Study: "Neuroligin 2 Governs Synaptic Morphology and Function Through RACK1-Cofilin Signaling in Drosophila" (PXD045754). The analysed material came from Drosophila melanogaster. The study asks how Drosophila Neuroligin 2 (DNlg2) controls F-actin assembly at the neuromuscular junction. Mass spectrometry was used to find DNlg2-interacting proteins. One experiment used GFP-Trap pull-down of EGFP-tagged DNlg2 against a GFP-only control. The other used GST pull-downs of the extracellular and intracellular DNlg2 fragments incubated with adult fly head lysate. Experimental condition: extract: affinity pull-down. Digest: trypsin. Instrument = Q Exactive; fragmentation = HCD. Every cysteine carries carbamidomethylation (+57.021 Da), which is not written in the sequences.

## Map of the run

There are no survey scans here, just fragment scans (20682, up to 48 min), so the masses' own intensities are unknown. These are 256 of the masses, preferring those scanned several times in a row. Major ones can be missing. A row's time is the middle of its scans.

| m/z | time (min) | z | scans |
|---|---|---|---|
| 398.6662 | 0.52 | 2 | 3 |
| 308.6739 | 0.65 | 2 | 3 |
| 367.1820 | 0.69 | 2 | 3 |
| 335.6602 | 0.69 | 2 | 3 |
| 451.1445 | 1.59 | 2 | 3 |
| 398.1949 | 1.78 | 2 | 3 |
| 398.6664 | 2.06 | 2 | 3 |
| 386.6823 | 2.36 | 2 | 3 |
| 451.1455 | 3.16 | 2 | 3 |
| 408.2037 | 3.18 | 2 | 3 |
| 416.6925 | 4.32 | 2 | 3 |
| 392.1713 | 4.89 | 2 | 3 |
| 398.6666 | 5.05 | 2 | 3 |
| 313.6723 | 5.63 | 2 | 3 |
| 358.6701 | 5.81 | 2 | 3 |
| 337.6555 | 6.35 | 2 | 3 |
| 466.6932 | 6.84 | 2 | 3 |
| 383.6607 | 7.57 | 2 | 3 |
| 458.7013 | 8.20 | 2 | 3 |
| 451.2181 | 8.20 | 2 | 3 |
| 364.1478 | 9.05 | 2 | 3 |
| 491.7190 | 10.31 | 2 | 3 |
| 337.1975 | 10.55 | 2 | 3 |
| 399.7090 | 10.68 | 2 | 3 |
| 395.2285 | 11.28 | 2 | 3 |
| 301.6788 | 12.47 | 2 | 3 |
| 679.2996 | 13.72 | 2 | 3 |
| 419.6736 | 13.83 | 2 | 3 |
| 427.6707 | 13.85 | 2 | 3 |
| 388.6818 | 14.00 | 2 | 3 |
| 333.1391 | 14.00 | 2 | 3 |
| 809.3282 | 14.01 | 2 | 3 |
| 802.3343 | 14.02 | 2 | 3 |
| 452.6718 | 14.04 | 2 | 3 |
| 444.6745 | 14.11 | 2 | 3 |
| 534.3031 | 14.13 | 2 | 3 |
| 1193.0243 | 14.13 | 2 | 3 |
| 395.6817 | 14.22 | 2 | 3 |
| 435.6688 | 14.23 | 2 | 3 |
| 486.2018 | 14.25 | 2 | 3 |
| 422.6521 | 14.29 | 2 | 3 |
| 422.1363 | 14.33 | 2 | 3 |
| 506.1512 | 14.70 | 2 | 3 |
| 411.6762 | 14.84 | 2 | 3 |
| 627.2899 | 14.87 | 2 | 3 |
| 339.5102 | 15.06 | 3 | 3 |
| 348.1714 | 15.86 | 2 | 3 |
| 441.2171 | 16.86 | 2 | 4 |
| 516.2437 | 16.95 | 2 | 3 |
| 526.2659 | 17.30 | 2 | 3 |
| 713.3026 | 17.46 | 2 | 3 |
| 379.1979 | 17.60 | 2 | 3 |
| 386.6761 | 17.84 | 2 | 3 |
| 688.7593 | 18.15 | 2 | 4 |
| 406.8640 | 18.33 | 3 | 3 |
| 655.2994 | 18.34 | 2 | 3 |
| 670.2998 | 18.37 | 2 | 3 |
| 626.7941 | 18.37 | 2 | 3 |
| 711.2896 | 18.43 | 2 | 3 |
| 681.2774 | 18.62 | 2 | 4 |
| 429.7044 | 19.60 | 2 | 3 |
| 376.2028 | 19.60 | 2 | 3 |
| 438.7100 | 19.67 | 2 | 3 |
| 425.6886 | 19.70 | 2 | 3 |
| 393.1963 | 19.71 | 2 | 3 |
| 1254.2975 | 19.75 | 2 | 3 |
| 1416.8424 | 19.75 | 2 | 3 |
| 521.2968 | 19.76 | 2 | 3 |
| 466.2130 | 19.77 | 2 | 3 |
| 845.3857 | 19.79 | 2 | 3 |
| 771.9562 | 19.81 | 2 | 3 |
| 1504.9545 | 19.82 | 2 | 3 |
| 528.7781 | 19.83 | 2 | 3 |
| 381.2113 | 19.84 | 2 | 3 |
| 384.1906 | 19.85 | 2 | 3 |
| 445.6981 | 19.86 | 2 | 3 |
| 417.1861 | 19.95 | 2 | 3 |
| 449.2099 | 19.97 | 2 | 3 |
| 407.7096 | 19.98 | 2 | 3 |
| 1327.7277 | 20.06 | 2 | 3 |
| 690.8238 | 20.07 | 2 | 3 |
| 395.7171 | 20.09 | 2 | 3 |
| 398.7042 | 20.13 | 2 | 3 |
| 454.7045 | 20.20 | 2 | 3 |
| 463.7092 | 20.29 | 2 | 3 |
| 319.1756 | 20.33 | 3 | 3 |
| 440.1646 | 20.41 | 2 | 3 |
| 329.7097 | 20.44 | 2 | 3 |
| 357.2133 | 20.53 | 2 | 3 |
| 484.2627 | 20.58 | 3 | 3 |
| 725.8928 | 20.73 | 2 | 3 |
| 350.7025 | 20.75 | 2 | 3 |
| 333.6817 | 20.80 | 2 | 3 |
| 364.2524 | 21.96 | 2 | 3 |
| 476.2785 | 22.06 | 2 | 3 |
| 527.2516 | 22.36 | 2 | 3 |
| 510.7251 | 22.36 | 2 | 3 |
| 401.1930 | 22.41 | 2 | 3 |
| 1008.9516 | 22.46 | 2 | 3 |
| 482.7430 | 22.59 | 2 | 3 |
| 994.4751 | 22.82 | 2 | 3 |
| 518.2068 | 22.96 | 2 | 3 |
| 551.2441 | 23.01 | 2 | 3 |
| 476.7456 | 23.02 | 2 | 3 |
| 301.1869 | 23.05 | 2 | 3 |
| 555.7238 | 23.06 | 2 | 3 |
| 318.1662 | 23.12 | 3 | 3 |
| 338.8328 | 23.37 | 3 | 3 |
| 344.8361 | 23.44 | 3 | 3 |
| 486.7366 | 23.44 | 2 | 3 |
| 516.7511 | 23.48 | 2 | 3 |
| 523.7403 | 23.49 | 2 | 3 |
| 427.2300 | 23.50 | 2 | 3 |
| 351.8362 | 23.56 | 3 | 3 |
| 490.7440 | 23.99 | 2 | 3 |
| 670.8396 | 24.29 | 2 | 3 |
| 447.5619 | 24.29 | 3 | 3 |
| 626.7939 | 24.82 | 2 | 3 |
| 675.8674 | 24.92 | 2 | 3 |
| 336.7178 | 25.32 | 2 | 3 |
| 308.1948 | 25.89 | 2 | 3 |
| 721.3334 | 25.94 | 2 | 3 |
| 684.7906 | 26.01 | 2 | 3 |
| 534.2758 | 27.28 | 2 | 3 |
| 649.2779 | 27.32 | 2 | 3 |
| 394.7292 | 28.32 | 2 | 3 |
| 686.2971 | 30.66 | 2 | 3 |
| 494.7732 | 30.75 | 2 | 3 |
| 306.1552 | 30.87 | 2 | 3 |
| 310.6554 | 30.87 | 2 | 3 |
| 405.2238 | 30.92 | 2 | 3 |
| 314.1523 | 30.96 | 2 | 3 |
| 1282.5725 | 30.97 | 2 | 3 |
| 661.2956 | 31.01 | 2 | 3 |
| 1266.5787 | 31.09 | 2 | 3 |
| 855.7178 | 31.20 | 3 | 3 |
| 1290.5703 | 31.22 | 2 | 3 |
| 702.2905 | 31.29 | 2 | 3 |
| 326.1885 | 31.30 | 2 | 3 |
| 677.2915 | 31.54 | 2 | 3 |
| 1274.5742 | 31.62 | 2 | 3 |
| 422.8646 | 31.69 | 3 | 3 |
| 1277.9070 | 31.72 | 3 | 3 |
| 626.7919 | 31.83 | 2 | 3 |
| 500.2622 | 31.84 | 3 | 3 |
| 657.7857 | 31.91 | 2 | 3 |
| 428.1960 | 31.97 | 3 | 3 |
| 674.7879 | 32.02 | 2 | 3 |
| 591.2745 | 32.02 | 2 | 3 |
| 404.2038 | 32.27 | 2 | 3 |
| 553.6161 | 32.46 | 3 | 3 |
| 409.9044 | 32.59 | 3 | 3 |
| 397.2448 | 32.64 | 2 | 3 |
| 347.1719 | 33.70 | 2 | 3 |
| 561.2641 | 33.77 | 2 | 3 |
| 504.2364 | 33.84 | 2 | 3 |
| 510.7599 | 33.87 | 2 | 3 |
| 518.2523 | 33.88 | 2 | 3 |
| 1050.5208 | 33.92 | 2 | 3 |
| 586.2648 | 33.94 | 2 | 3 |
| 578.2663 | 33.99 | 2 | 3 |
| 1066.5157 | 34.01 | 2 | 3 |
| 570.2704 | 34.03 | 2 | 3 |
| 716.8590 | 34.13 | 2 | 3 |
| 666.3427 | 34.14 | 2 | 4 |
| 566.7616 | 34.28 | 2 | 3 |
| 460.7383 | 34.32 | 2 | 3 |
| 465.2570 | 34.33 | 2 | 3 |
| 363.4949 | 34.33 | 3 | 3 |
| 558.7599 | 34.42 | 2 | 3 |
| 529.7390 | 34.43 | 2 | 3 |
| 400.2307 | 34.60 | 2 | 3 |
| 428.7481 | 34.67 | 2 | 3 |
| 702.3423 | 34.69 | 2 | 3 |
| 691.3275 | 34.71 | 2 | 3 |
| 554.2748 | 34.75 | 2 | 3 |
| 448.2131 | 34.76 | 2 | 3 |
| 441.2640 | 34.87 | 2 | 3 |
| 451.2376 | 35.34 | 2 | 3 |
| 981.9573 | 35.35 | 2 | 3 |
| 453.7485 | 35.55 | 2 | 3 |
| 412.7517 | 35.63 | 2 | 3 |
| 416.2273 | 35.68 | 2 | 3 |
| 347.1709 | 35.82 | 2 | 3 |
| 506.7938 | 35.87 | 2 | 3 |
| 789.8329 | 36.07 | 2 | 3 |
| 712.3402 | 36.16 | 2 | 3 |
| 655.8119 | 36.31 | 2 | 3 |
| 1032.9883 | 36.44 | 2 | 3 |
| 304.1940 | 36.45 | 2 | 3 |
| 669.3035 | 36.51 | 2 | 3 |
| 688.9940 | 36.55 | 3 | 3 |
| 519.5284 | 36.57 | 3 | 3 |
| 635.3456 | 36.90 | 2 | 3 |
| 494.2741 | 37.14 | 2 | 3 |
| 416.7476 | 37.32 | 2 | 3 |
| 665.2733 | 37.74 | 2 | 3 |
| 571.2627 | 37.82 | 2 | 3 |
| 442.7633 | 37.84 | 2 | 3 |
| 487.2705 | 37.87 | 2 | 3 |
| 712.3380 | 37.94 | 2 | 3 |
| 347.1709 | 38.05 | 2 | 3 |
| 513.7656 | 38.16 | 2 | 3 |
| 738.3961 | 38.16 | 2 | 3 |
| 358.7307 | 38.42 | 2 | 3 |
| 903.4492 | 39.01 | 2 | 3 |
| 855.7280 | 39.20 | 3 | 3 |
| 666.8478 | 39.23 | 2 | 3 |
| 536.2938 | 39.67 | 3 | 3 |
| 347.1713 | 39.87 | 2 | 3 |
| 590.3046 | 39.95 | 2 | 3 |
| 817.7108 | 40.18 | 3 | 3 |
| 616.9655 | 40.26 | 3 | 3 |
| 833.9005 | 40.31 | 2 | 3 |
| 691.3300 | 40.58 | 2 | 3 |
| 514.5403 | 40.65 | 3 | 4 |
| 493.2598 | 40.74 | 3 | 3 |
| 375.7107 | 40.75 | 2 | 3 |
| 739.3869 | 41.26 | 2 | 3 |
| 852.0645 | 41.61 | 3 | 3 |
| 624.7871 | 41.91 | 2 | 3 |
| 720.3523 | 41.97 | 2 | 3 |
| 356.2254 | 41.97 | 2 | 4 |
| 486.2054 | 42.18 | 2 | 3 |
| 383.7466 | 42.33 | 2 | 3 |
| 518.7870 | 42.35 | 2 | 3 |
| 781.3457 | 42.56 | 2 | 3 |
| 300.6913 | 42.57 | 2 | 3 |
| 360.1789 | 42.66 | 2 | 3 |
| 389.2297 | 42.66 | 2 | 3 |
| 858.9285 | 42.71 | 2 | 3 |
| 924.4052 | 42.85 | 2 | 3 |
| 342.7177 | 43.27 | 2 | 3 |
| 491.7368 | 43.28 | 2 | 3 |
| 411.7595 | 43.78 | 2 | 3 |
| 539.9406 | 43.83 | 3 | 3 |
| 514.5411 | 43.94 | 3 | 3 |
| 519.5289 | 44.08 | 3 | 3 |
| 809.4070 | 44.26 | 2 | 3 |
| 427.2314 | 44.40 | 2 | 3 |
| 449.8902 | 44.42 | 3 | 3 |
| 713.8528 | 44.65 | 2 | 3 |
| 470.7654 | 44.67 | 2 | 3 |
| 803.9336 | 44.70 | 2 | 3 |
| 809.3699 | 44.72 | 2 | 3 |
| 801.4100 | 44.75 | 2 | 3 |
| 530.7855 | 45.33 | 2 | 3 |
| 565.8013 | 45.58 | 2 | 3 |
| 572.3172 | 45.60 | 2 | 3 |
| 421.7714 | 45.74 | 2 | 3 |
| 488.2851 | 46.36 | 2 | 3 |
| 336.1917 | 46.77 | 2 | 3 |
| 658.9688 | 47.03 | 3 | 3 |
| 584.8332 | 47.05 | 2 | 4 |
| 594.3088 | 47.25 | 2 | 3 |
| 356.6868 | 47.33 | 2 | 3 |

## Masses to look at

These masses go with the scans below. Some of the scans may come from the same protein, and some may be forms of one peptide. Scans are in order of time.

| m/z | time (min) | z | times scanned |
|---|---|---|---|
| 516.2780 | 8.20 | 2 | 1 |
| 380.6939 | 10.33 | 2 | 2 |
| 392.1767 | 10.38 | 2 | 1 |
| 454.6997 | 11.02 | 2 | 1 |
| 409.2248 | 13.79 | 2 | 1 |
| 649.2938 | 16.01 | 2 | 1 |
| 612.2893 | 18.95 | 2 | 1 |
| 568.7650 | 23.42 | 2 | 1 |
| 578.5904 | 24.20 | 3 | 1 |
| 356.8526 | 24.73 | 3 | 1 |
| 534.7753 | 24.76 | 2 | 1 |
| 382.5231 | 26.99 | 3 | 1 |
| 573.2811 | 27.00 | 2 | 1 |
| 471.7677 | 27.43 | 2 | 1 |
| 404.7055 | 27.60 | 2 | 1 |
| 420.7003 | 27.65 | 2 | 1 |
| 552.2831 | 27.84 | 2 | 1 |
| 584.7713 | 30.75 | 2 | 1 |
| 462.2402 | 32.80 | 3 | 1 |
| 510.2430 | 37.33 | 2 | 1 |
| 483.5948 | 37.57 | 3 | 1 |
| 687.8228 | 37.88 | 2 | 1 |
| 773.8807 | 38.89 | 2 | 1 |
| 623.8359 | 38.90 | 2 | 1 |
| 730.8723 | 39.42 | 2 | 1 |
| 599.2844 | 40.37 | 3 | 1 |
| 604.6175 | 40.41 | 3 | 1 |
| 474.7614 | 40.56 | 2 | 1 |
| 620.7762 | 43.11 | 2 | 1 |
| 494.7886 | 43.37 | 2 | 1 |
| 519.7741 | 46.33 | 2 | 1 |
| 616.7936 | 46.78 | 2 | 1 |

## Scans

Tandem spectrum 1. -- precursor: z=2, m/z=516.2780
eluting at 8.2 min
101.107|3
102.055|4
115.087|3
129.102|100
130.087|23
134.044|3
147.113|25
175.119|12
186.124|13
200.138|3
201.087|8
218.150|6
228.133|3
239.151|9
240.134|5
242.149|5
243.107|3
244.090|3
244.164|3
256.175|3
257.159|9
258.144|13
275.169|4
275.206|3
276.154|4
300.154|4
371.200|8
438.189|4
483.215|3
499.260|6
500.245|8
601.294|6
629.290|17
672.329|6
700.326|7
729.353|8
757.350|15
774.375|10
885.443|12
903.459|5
Peptide candidates:
* VRDEEAGKK, 0.99
Fragment ions:
Imm-K: 101.107
Imm-E: 102.055
y1-H2O: 129.102
y1-NH3: 130.087
y1: 147.113
b2-NH3: 239.151
b2: 256.175
internal AGK: 257.159
y5-NH3^2+: 258.144
y2: 275.206
b3: 371.200
b4-NH3: 483.215
b4: 500.245
a5: 601.294
b5: 629.290
a6: 672.329
b6: 700.326
a7: 729.353
b7: 757.350
b8: 885.443

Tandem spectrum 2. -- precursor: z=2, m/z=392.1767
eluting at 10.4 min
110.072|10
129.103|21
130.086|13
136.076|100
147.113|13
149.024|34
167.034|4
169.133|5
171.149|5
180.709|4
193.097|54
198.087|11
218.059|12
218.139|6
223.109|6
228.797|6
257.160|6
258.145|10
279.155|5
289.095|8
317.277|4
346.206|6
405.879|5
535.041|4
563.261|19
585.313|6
Peptide candidates: unidentified

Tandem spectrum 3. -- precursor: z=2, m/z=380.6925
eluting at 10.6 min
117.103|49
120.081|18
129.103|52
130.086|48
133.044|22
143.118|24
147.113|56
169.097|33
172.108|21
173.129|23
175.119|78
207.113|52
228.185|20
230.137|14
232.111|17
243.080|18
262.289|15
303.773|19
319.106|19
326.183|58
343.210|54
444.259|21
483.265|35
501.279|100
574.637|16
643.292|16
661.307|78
Peptide candidates:
* VCGTPAR, 0.99
Fragment ions:
Imm-C(cam): 133.044
internal PA: 169.097
y1: 175.119
a2: 232.111
internal CGT: 319.106
y3-NH3: 326.183
y3: 343.210
y4: 444.259
y5-H2O: 483.265
y5: 501.279
y6-H2O: 643.292
y6: 661.307

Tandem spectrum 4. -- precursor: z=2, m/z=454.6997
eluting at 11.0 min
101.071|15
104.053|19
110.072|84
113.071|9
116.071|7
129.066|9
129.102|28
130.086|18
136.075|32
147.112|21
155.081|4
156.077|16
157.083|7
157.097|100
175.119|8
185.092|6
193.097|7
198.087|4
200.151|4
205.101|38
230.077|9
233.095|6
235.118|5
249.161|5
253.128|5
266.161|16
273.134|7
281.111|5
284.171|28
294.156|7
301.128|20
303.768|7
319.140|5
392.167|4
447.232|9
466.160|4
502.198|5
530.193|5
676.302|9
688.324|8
Peptide candidates:
* TMNDYHK, 0.90
Fragment ions:
Imm-M: 104.053
Imm-H: 110.072
y1-H2O: 129.102
y1-NH3: 130.086
Imm-Y: 136.075
y1: 147.112
a2: 205.101
internal ND: 230.077
b2: 233.095
y2-H2O: 266.161
internal YH-CO: 273.134
y2: 284.171
internal YH: 301.128
a3: 319.140
y3: 447.232
y5: 676.302

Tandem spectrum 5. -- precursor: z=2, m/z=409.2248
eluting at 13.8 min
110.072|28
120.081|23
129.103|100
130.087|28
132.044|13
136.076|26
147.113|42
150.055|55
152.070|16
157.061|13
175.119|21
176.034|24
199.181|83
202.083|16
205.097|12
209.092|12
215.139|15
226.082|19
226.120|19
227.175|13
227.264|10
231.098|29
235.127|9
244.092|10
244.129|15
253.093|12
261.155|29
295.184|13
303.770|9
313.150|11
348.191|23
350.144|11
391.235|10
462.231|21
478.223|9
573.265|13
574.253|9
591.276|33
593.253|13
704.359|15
Peptide candidates:
* LLENSNK, 0.99
Fragment ions:
y1-H2O: 129.103
y1-NH3: 130.087
y1: 147.113
a2: 199.181
b2: 227.175
y2-NH3: 244.129
y2: 261.155
y3: 348.191
y4: 462.231
y5-H2O: 573.265
y5-NH3: 574.253
y5: 591.276
y6: 704.359

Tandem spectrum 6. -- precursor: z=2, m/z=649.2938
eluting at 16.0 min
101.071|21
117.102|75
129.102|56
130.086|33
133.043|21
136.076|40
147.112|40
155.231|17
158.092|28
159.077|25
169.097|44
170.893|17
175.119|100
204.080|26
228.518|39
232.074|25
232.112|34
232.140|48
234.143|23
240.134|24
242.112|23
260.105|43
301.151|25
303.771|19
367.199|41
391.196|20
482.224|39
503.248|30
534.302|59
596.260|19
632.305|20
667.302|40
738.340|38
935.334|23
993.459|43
Peptide candidates:
* VCATQAGQDGYK, 0.99
Fragment ions:
Imm-Q: 101.071
y1-H2O: 129.102
y1-NH3: 130.086
Imm-C(cam): 133.043
Imm-Y: 136.076
y1: 147.112
a2: 232.112
b2: 260.105
internal ATQ: 301.151
y3: 367.199
y4: 482.224
y6: 667.302
y7: 738.340

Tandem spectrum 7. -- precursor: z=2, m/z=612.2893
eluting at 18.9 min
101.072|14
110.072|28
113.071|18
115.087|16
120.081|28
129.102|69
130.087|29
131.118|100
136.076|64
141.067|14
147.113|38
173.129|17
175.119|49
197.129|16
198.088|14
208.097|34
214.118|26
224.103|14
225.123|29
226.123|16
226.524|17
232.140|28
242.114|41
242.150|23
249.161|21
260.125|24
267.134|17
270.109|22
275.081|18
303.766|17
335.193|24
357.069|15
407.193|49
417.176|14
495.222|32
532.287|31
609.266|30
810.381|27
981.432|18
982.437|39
Peptide candidates:
* LQGDSLNCSTK picked at isotope +1, 0.99
Fragment ions:
Imm-Q: 101.072
y1-H2O: 129.102
y1-NH3: 130.087
y1: 147.113
b2-NH3: 225.123
b2: 242.150
y3: 335.193
y4: 495.222
y5: 609.266
y9: 981.432
y9 13C: 982.437

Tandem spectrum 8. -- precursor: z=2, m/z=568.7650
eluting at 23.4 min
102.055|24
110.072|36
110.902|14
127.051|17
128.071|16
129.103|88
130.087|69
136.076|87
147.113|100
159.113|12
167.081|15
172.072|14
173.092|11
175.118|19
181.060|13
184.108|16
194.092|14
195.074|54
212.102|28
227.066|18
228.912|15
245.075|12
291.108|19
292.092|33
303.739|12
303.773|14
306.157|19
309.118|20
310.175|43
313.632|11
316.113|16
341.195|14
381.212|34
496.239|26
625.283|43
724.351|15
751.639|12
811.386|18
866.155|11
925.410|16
Peptide candidates:
* NPNSVEDAYK, 0.99
Fragment ions:
Imm-E: 102.055
y1-H2O: 129.103
y1-NH3: 130.087
Imm-Y: 136.076
y1: 147.113
a2: 184.108
b2-H2O: 194.092
b2-NH3: 195.074
b2: 212.102
internal ED-H2O: 227.066
internal ED: 245.075
b3-NH3: 309.118
y2: 310.175
internal EDA: 316.113
y3: 381.212
y4: 496.239
y5: 625.283
y6: 724.351
y7: 811.386

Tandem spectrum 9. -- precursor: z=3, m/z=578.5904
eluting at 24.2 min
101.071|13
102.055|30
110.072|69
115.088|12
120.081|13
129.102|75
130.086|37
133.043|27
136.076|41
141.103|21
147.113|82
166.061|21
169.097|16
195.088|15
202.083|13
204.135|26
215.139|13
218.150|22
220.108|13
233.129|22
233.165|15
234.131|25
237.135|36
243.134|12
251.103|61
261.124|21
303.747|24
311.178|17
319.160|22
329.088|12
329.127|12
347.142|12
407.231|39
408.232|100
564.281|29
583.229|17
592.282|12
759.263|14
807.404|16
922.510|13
Peptide candidates:
* SNM[+15.9949]GHSEPASGVCSVAK, 0.90
Fragment ions:
Imm-E: 102.055
Imm-H: 110.072
y1-H2O: 129.102
y1-NH3: 130.086
Imm-C(cam): 133.043
y1: 147.113
b2: 202.083
y2: 218.150
y5: 564.281
y8: 807.404

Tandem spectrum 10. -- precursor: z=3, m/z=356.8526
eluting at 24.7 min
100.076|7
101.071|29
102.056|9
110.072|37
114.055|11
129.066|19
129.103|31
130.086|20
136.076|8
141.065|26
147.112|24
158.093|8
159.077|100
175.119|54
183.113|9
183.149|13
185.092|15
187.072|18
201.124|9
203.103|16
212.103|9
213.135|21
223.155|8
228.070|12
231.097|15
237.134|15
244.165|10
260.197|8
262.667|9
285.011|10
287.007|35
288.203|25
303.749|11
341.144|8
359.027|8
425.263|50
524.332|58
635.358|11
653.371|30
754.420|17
Peptide candidates:
* DAGATEVHIR, 0.99
Fragment ions:
internal AG-CO: 101.071
Imm-E: 102.056
Imm-H: 110.072
internal AG: 129.066
y1-NH3: 158.093
a2: 159.077
y1: 175.119
b2: 187.072
internal TE-CO: 203.103
y3^2+: 213.135
internal TE: 231.097
internal VH: 237.134
y4^2+: 262.667
y2: 288.203
y3: 425.263
y4: 524.332
y5-H2O: 635.358
y5: 653.371
y6: 754.420

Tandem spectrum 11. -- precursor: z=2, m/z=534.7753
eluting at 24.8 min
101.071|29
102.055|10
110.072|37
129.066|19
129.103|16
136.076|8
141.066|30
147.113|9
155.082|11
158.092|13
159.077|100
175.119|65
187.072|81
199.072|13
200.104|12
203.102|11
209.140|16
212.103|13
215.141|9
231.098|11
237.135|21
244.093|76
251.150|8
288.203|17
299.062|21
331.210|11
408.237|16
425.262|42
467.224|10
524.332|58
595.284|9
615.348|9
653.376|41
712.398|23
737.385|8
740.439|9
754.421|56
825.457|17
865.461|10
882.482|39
Same neutral mass as scan 10, at another charge and at about the same time. Recurring here: that scan's b2, y1, y2, y3, y4, y5 and y6.
Peptide candidates:
* DAGATEVHIR, 0.99
Fragment ions:
internal AG-CO: 101.071
Imm-E: 102.055
Imm-H: 110.072
internal AG: 129.066
y1-NH3: 158.092
a2: 159.077
y1: 175.119
b2: 187.072
internal AGA: 200.104
internal TE-CO: 203.102
internal VH-CO: 209.140
internal TE: 231.098
internal VH: 237.135
b3: 244.093
internal HI: 251.150
y2: 288.203
y3-NH3: 408.237
y3: 425.262
internal TEVH: 467.224
y4: 524.332
y5: 653.376
y6: 754.421
y7: 825.457
y8-NH3: 865.461
y8: 882.482

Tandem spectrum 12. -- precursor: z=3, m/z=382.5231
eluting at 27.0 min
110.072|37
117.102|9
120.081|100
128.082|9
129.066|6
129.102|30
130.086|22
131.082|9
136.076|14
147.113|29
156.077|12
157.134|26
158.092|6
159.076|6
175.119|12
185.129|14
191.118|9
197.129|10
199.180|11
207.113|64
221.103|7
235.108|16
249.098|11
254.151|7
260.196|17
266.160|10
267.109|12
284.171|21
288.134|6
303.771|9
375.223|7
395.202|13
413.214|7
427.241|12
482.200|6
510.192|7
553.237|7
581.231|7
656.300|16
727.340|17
Peptide candidates:
* LASFAGADEHK, 0.99
Fragment ions:
Imm-H: 110.072
Imm-F: 120.081
internal AG: 129.066
y1-H2O: 129.102
y1-NH3: 130.086
internal AS-CO: 131.082
y1: 147.113
a2: 157.134
internal AS: 159.076
b2: 185.129
y3^2+: 207.113
internal SF: 235.108
internal EH-H2O: 249.098
b3-H2O: 254.151
y2-H2O: 266.160
internal EH: 267.109
y2: 284.171
y3-H2O: 395.202
y3: 413.214
y6: 656.300
y7: 727.340

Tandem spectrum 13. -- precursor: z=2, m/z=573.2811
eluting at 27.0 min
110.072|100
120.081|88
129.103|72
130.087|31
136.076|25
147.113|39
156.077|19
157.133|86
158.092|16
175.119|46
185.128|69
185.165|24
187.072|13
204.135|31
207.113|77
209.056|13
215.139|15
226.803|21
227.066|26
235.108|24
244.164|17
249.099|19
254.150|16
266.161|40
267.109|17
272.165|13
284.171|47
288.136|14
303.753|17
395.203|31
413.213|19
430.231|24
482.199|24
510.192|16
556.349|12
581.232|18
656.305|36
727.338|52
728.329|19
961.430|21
Same neutral mass as scan 12, at another charge and at about the same time. Shared peaks include scan 12's b2, y1, y2, y3, y6 and y7.
Peptide candidates:
* LASFAGADEHK, 0.99
Fragment ions:
Imm-H: 110.072
Imm-F: 120.081
y1-H2O: 129.103
y1-NH3: 130.087
y1: 147.113
a2: 157.133
b2: 185.128
internal AD: 187.072
internal SF-CO: 207.113
internal SF: 235.108
a3: 244.164
internal EH-H2O: 249.099
b3-H2O: 254.150
y2-H2O: 266.161
internal EH: 267.109
b3: 272.165
y2: 284.171
y3-H2O: 395.203
y3: 413.213
y6: 656.305
y7: 727.338
y9: 961.430

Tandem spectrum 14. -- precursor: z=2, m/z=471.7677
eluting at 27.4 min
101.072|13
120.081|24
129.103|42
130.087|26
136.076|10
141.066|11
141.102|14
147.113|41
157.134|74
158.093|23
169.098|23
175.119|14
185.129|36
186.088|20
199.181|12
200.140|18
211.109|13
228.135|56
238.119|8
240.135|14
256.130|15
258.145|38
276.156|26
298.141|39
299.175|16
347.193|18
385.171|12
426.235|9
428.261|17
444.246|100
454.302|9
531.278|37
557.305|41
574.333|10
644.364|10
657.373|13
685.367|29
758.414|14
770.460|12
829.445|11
Peptide candidates:
* LANLSPAEK, 0.99
Fragment ions:
y1-H2O: 129.103
y1-NH3: 130.087
internal PA-CO: 141.102
y1: 147.113
a2: 157.134
internal AN-CO: 158.093
internal PA: 169.098
b2: 185.129
internal AN: 186.088
internal NL-CO: 200.140
internal NL: 228.135
internal SPA-H2O: 238.119
internal SPA: 256.130
y2-H2O: 258.145
y2: 276.156
internal PAE: 298.141
b3: 299.175
y3: 347.193
internal SPAE: 385.171
y4-H2O: 426.235
y4: 444.246
y5: 531.278
y6: 644.364
y7: 758.414
y8: 829.445

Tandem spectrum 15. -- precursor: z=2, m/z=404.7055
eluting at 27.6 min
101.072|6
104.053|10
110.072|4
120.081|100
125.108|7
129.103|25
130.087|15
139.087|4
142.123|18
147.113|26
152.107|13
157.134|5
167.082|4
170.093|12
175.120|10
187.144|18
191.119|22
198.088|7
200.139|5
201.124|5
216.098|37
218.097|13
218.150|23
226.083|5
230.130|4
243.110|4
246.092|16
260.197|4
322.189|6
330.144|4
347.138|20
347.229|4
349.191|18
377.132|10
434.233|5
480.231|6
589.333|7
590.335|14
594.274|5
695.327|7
Peptide candidates:
* LTNMMAK, 0.99
Fragment ions:
Imm-M: 104.053
y1-H2O: 129.103
y1-NH3: 130.087
y1: 147.113
a2: 187.144
y2-H2O: 200.139
y2-NH3: 201.124
y2: 218.150
internal TNM: 347.138
y3: 349.191
internal NMM: 377.132
y4: 480.231
y5: 594.274
y6: 695.327

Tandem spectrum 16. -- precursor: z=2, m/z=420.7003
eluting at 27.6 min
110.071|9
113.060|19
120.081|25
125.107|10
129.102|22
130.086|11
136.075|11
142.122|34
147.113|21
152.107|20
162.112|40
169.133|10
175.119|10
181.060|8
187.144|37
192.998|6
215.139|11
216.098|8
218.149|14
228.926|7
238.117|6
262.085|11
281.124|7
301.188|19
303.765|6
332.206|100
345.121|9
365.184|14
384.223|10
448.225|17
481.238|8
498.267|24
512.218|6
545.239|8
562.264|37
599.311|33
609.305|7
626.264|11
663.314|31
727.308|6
Compared with scan 15, this peptide measures about 31.99 Da heavier. Recurring here: that scan's y1 and y2. Moved by the same mass: that scan's y4 to 512.218, y5 to 626.264, y6 to 727.308.
Peptide candidates:
* LTNM[+15.9949]M[+15.9949]AK, 0.99
Fragment ions:
y1-H2O: 129.102
y1-NH3: 130.086
y1: 147.113
a2: 187.144
b2: 215.139
y2: 218.149
a3: 301.188
y3: 365.184
y4: 512.218
y5-CH4SO: 562.264
y5: 626.264
y6-CH4SO: 663.314
y6: 727.308

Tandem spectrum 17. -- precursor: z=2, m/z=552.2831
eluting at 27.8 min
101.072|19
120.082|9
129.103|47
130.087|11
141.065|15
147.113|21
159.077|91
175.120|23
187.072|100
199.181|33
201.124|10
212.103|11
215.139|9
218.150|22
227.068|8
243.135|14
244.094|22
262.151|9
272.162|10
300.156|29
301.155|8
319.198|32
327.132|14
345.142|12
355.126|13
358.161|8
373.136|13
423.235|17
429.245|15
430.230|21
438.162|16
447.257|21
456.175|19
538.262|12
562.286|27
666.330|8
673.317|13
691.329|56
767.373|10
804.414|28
Peptide candidates:
* DALIEDQTAK, 0.99
Fragment ions:
Imm-Q: 101.072
y1-H2O: 129.103
y1-NH3: 130.087
y1: 147.113
a2: 159.077
b2: 187.072
y2-NH3: 201.124
internal IE-CO: 215.139
y2: 218.150
internal IE: 243.135
internal DQ: 244.094
a3: 272.162
b3: 300.156
y3: 319.198
internal DQT-H2O: 327.132
internal DQT: 345.142
internal EDQ-H2O: 355.126
internal IED: 358.161
internal EDQ: 373.136
y4-H2O: 429.245
y4-NH3: 430.230
y4: 447.257
y5: 562.286
y6-H2O: 673.317
y6: 691.329
y7: 804.414

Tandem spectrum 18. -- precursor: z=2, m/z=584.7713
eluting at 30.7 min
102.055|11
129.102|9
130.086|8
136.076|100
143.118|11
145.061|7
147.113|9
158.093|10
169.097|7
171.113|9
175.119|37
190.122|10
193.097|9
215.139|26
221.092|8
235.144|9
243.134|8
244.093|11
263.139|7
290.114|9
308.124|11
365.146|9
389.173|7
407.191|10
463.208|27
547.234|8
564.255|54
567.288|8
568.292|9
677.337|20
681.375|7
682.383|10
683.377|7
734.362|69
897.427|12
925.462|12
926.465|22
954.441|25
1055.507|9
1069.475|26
Peptide candidates:
* VN[+0.9840]GYGLTGCAR, 0.99
Fragment ions:
Imm-Y: 136.076
internal GL-CO: 143.118
y1-NH3: 158.093
internal GL: 171.113
y1: 175.119
internal GY-CO: 193.097
internal LT: 215.139
internal GY: 221.092
y4: 463.208
y5-NH3: 547.234
y5: 564.255
y6: 677.337
y7: 734.362
y8: 897.427
y9: 954.441
y10: 1069.475

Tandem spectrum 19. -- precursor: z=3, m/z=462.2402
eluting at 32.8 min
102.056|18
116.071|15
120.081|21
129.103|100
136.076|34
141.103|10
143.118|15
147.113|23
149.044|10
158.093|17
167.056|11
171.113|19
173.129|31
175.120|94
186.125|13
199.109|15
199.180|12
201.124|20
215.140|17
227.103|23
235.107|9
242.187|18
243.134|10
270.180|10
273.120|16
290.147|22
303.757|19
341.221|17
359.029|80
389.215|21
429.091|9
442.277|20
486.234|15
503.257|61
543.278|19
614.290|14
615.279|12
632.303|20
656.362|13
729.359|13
Peptide candidates:
* IKLEGDPENVDR, 0.98
Fragment ions:
Imm-E: 102.056
y1-NH3: 158.093
y1: 175.120
b2: 242.187
y2-NH3: 273.120
y2: 290.147
y3: 389.215
y4-NH3: 486.234
y4: 503.257
y5-H2O: 614.290
y5-NH3: 615.279
y5: 632.303
b6: 656.362
y6: 729.359

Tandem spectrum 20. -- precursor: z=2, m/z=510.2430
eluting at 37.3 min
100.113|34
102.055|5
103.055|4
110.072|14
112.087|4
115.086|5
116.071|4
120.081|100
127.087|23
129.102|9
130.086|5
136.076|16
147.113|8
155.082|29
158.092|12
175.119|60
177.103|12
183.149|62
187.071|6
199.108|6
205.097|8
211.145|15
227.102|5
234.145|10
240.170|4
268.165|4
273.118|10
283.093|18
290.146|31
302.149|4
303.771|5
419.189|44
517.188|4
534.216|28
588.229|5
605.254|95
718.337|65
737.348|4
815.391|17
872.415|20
Peptide candidates:
* FGPLADEDR, 0.99
Fragment ions:
Imm-E: 102.055
Imm-R-NH3: 112.087
Imm-F: 120.081
internal GP-CO: 127.087
internal GP: 155.082
y1-NH3: 158.092
y1: 175.119
a2: 177.103
internal PL-CO: 183.149
internal AD: 187.071
b2: 205.097
internal PL: 211.145
internal GPL: 268.165
y2-NH3: 273.118
y2: 290.146
b3: 302.149
y3: 419.189
y4-NH3: 517.188
y4: 534.216
y5-NH3: 588.229
y5: 605.254
y6: 718.337
y7: 815.391
y8: 872.415

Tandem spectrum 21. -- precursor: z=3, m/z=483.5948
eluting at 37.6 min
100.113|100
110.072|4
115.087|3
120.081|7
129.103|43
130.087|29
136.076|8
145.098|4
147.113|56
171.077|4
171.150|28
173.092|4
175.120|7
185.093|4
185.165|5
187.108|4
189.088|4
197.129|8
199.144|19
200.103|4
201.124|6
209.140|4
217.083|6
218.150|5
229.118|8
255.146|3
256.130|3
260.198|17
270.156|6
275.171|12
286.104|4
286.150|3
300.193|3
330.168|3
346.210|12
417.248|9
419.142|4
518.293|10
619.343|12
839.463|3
Peptide candidates:
* VVIDTSDVTTAAGAK picked at isotope +1, 0.99
Fragment ions:
y1-H2O: 129.103
y1-NH3: 130.087
internal TA-CO: 145.098
y1: 147.113
internal TS-H2O: 171.077
a2: 171.150
internal TA: 173.092
internal TS: 189.088
b2: 199.144
internal AAG: 200.103
y2-NH3: 201.124
internal DT: 217.083
y2: 218.150
internal ID: 229.118
y3: 275.171
internal IDT: 330.168
y4: 346.210
y5: 417.248
internal DTSD: 419.142
y6: 518.293
y7: 619.343

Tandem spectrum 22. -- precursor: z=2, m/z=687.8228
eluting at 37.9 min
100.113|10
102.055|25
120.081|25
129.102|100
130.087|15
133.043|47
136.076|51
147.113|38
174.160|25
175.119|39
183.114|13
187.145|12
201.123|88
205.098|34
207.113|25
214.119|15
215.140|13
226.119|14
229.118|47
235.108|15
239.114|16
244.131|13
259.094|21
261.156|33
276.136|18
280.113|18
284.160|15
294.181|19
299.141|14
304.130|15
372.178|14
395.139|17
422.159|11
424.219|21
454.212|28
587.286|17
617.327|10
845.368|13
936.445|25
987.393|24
Peptide candidates:
* VESTIEEYYNK, 0.99
Fragment ions:
Imm-E: 102.055
y1-H2O: 129.102
y1-NH3: 130.087
Imm-Y: 136.076
y1: 147.113
a2: 201.123
b2: 229.118
y2-NH3: 244.131
y2: 261.156
internal IEE: 372.178
internal EEY: 422.159
y3: 424.219
y4: 587.286
y6: 845.368

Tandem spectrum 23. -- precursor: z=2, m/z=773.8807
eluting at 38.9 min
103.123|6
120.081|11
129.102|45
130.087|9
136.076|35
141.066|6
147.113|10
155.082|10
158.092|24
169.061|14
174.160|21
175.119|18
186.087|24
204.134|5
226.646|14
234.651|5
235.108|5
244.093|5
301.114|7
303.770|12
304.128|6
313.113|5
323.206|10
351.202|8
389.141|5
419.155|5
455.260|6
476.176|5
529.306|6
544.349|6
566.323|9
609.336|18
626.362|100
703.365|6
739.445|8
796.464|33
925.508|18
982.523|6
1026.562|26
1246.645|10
Peptide candidates:
* NADGYTEGIPGPVTR, 0.99
Fragment ions:
Imm-Y: 136.076
internal PG: 155.082
a2: 158.092
b2-NH3: 169.061
y1: 175.119
b2: 186.087
internal ADG: 244.093
b3: 301.114
internal PGPV: 351.202
y4-NH3: 455.260
y5: 529.306
y6-NH3: 609.336
y6: 626.362
y7: 739.445
y8: 796.464
y9: 925.508
y10: 1026.562
y12: 1246.645

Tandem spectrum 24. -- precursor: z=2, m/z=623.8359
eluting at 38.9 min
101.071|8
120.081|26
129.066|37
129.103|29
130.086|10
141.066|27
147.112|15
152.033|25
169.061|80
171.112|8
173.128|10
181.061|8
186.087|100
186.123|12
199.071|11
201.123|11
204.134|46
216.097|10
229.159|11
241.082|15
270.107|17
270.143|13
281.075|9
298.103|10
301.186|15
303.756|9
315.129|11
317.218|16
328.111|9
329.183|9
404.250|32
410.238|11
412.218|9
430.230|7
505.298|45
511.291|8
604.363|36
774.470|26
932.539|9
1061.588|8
Peptide candidates:
* GQESAGIVTSLGK, 0.99
Fragment ions:
Imm-Q: 101.071
internal AG: 129.066
y1-H2O: 129.103
y1-NH3: 130.086
y1: 147.112
b2-NH3: 169.061
internal GI: 171.112
internal VT-CO: 173.128
b2: 186.087
y2-H2O: 186.123
internal VT: 201.123
y2: 204.134
internal SAG: 216.097
b3-NH3: 298.103
b3: 315.129
y3: 317.218
internal SAGI: 329.183
y4: 404.250
y5: 505.298
y6: 604.363
y8: 774.470
y10: 932.539
y11: 1061.588

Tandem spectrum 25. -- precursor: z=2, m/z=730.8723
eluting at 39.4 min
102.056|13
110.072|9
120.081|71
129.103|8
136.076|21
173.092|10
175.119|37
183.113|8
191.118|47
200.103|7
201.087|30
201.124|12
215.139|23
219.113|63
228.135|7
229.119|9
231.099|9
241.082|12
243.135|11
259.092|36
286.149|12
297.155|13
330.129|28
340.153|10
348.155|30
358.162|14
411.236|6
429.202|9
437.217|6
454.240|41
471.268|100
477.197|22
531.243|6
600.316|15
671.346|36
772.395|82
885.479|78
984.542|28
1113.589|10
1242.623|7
Peptide candidates:
* FAEEVITAEPAQR, 0.99
Fragment ions:
Imm-E: 102.056
Imm-F: 120.081
internal TA: 173.092
y1: 175.119
a2: 191.118
internal AQ: 200.103
internal AE: 201.087
internal EV-CO: 201.124
internal IT: 215.139
b2: 219.113
internal EV: 229.119
internal EE-CO: 231.099
internal EE-H2O: 241.082
internal EE: 259.092
y2-NH3: 286.149
internal PAQ: 297.155
internal AEE: 330.129
internal EEV-H2O: 340.153
b3: 348.155
internal EEV: 358.162
y4-NH3: 454.240
y4: 471.268
b4: 477.197
y5: 600.316
y6: 671.346
y7: 772.395
y8: 885.479
y9: 984.542
y10: 1113.589
y11: 1242.623

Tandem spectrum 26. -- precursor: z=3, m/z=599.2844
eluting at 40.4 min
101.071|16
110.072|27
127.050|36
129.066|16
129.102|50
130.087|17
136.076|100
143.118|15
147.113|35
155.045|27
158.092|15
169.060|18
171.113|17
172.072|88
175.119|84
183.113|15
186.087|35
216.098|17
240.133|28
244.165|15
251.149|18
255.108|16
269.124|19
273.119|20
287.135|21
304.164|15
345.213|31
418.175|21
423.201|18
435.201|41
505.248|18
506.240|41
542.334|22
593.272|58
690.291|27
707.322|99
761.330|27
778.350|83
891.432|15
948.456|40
Peptide candidates:
* GNIGQTNYGLANSAMER, 0.99
Fragment ions:
Imm-Q: 101.071
Imm-Y: 136.076
internal IG-CO: 143.118
b2-NH3: 155.045
y1-NH3: 158.092
internal IG: 171.113
b2: 172.072
y1: 175.119
internal GQ: 186.087
internal TN: 216.098
internal ANS-H2O: 255.108
internal ANS: 273.119
y2-NH3: 287.135
y2: 304.164
y3-NH3: 418.175
y3: 435.201
y4: 506.240
y5: 593.272
y6-NH3: 690.291
y7-NH3: 761.330
y7: 778.350
y8: 891.432
y9: 948.456

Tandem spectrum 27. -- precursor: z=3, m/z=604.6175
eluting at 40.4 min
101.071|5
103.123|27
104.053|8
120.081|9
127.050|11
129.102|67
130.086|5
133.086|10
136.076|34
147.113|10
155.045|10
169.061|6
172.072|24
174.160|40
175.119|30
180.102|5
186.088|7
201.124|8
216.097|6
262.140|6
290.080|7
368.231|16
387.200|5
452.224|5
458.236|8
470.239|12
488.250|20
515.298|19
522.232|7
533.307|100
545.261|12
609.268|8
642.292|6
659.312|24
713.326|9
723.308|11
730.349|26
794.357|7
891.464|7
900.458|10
Relative to scan 26, this peptide measures about 16.00 Da heavier. The peaks in common include that scan's b2 and y1. Moved by the same mass: that scan's y4 to 522.232, y5 to 609.268, y7 to 794.357.
Peptide candidates:
* GNIGQTNYGLANSAM[+15.9949]ER, 0.90
Fragment ions:
Imm-Q: 101.071
Imm-M: 104.053
Imm-Y: 136.076
b2-NH3: 155.045
b2: 172.072
y1: 175.119
y3-CH4SO: 387.200
b5-H2O: 452.224
y4-CH4SO: 458.236
b5: 470.239
y4: 522.232
y5: 609.268
y6-CH4SO: 659.312
y6: 723.308
y7-CH4SO: 730.349
y7: 794.357
y9-CH4SO: 900.458

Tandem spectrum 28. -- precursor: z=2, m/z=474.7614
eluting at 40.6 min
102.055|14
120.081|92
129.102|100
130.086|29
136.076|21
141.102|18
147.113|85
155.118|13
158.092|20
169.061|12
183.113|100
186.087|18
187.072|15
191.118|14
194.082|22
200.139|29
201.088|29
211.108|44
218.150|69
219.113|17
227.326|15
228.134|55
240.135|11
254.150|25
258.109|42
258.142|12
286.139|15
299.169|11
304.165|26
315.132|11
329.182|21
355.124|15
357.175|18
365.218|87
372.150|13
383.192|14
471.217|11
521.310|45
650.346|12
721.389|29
Peptide candidates:
* LNAEGVFAK, 0.99
Fragment ions:
Imm-E: 102.055
Imm-F: 120.081
y1-H2O: 129.102
y1-NH3: 130.086
y1: 147.113
internal NA-CO: 158.092
internal EG-H2O: 169.061
internal NA: 186.087
internal EG: 187.072
internal FA-CO: 191.118
a2: 200.139
internal AE: 201.088
b2-NH3: 211.108
y2: 218.150
internal FA: 219.113
b2: 228.134
internal AEG: 258.109
internal EGV: 286.139
b3: 299.169
internal GVF: 304.165
internal NAE: 315.132
internal AEGV: 357.175
y3: 365.218
internal NAEG: 372.150
y5: 521.310
y6: 650.346
y7: 721.389

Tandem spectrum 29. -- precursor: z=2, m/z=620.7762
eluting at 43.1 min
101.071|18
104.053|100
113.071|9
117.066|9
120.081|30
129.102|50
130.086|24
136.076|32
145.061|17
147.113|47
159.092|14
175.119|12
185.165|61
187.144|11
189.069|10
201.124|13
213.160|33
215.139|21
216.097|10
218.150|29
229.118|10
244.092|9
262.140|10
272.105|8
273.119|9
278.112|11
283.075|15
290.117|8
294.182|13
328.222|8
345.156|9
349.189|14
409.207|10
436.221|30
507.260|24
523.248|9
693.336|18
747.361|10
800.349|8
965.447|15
Peptide candidates:
* SGMGSQWASMAK, 0.99
Fragment ions:
Imm-Q: 101.071
Imm-M: 104.053
a2: 117.066
y1-H2O: 129.102
y1-NH3: 130.086
b2: 145.061
y1: 147.113
Imm-W: 159.092
internal GM: 189.069
y2-NH3: 201.124
internal SQ: 216.097
y2: 218.150
internal ASM-H2O: 272.105
internal GSQ: 273.119
internal ASM: 290.117
internal WAS: 345.156
y3: 349.189
y4: 436.221
y5: 507.260
y6: 693.336
y9: 965.447

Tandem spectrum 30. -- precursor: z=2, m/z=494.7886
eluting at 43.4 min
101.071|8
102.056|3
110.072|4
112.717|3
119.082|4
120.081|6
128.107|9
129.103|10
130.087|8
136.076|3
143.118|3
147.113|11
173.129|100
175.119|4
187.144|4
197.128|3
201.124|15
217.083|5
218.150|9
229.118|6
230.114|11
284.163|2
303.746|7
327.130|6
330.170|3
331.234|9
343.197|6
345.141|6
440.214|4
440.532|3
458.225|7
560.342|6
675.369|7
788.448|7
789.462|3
Peptide candidates:
* SILDTQLAK, 0.99
Fragment ions:
Imm-Q: 101.071
y1-H2O: 129.103
y1-NH3: 130.087
y1: 147.113
a2: 173.129
b2: 201.124
internal DT: 217.083
y2: 218.150
internal LD: 229.118
internal TQ: 230.114
internal DTQ-H2O: 327.130
y3: 331.234
internal TQL: 343.197
internal DTQ: 345.141
internal LDTQ: 458.225
y5: 560.342
y6: 675.369
y7: 788.448

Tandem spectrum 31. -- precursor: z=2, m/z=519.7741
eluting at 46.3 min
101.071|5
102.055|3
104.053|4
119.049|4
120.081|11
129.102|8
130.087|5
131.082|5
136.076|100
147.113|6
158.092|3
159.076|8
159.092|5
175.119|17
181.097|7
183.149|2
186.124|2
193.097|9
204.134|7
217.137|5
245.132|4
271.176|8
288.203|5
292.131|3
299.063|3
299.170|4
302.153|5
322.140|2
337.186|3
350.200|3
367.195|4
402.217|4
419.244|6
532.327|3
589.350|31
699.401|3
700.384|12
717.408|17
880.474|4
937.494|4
Peptide candidates:
* TGYQGLMIR, 0.99
Fragment ions:
Imm-Q: 101.071
Imm-M: 104.053
a2: 131.082
Imm-Y: 136.076
y1-NH3: 158.092
b2: 159.076
y1: 175.119
internal LM-CO: 217.137
internal LM: 245.132
y2-NH3: 271.176
y2: 288.203
internal YQ: 292.131
internal QGL: 299.170
internal GLM: 302.153
b3: 322.140
y3-NH3: 402.217
y3: 419.244
y4: 532.327
y5: 589.350
y6-NH3: 700.384
y6: 717.408
y7: 880.474
y8: 937.494

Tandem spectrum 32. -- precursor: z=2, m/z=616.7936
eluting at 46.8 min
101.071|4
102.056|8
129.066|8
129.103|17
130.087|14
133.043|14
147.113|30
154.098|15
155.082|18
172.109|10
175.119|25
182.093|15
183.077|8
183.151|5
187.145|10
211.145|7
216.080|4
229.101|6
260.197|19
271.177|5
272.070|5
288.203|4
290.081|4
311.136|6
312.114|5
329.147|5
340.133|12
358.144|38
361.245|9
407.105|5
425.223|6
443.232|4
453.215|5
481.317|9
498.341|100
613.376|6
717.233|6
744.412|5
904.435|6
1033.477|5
Peptide candidates:
* QAECMDPLLR, 0.99
Fragment ions:
a1: 101.071
Imm-E: 102.056
Imm-C(cam): 133.043
a2: 172.109
y1: 175.119
b2-H2O: 182.093
b2-NH3: 183.077
internal PL-CO: 183.151
internal PL: 211.145
y2-NH3: 271.177
internal EC-H2O: 272.070
y2: 288.203
internal EC: 290.081
b3-H2O: 311.136
b3-NH3: 312.114
b3: 329.147
internal CMD: 407.105
y4-NH3: 481.317
y4: 498.341
y5: 613.376
b6-H2O: 717.233
y6: 744.412
y7: 904.435
y8: 1033.477

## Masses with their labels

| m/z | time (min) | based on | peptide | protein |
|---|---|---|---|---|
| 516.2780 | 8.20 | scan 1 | VRDEEAGKK | FASN1 |
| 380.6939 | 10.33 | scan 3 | VCGTPAR | Dp1 |
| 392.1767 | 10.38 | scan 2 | no label | - |
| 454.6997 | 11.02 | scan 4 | TMNDYHK | dhd |
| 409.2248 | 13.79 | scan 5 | LLENSNK | FASN1 |
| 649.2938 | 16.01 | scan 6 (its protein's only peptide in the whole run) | VCATQAGQDGYK | Uncharacterized protein (Q9VFD0) (rests on one peptide) |
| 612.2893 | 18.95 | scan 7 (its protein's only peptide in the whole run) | LQGDSLNCSTK picked at isotope +1 | LD35843p (Q7K1W5) (rests on one peptide) |
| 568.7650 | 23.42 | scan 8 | NPNSVEDAYK | gag |
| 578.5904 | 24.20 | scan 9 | SNM[+15.9949]GHSEPASGVCSVAK | FASN1 |
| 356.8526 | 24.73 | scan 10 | DAGATEVHIR | Prat2 |
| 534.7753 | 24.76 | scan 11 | DAGATEVHIR | Prat2 |
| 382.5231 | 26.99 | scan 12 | LASFAGADEHK | dhd |
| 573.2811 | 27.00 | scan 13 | LASFAGADEHK | dhd |
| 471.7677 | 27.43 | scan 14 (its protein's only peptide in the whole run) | LANLSPAEK | eIF3j (rests on one peptide) |
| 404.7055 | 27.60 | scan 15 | LTNMMAK | dhd |
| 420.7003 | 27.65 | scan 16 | LTNM[+15.9949]M[+15.9949]AK | dhd |
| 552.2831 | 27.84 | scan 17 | DALIEDQTAK | FASN1 |
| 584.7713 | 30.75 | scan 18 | VN[+0.9840]GYGLTGCAR | FASN1 |
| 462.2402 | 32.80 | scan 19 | IKLEGDPENVDR | Dp1 |
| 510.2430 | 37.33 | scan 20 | FGPLADEDR | ND-51 |
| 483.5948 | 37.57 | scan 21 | VVIDTSDVTTAAGAK picked at isotope +1 | FASN1 |
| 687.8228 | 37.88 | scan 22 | VESTIEEYYNK | gag |
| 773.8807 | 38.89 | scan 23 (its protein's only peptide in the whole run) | NADGYTEGIPGPVTR | Uncharacterized protein, isoform F (M9NF03) (rests on one peptide) |
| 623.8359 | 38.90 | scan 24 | GQESAGIVTSLGK | Prat2 |
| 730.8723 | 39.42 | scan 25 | FAEEVITAEPAQR | FASN1 |
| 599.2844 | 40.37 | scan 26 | GNIGQTNYGLANSAMER | FASN1 |
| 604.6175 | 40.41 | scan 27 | GNIGQTNYGLANSAM[+15.9949]ER | FASN1 |
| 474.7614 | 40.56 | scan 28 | LNAEGVFAK | FASN1 |
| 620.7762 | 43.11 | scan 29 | SGMGSQWASMAK | FASN1 |
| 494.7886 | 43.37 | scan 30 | SILDTQLAK | FASN1 |
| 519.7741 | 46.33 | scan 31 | TGYQGLMIR | FASN1 |
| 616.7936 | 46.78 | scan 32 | QAECMDPLLR | FASN1 |

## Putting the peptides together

- Scans 1, 5, 9, 17, 18, 21, 25, 26, 27, 28, 29, 30, 31 and 32: 13 peptides of Fatty acid synthase (FASN1, B7Z001). These scans cover residues 107-119, 211-220, 267-277, 467-483, 637-648, 749-757, 805-813, 1885-1893, 1951-1959, 1968-1982, 1984-1990, 2006-2015 and 2056-2072 of its 2540 residues.
- Scans 3 and 19: 2 peptides of Dodeca-satellite-binding protein 1, isoform A (Dp1, Q7KN75). These scans cover residues 424-435 and 1041-1047 of its 1301 residues.
- Scans 4, 12, 13, 15 and 16: 3 peptides of Thioredoxin-1 (dhd, P47938). These scans cover residues 6-12 and 86-103 of its 107 residues.
- Scans 8 and 22: 2 peptides of Gag protein (gag, Q9NHF8). These scans cover residues 109-119 and 168-177 of its 311 residues.
- Scans 10, 11 and 24: 2 peptides of Amidophosphoribosyltransferase (Prat2, Q967S0). These scans cover residues 90-102 and 452-461 of its 547 residues.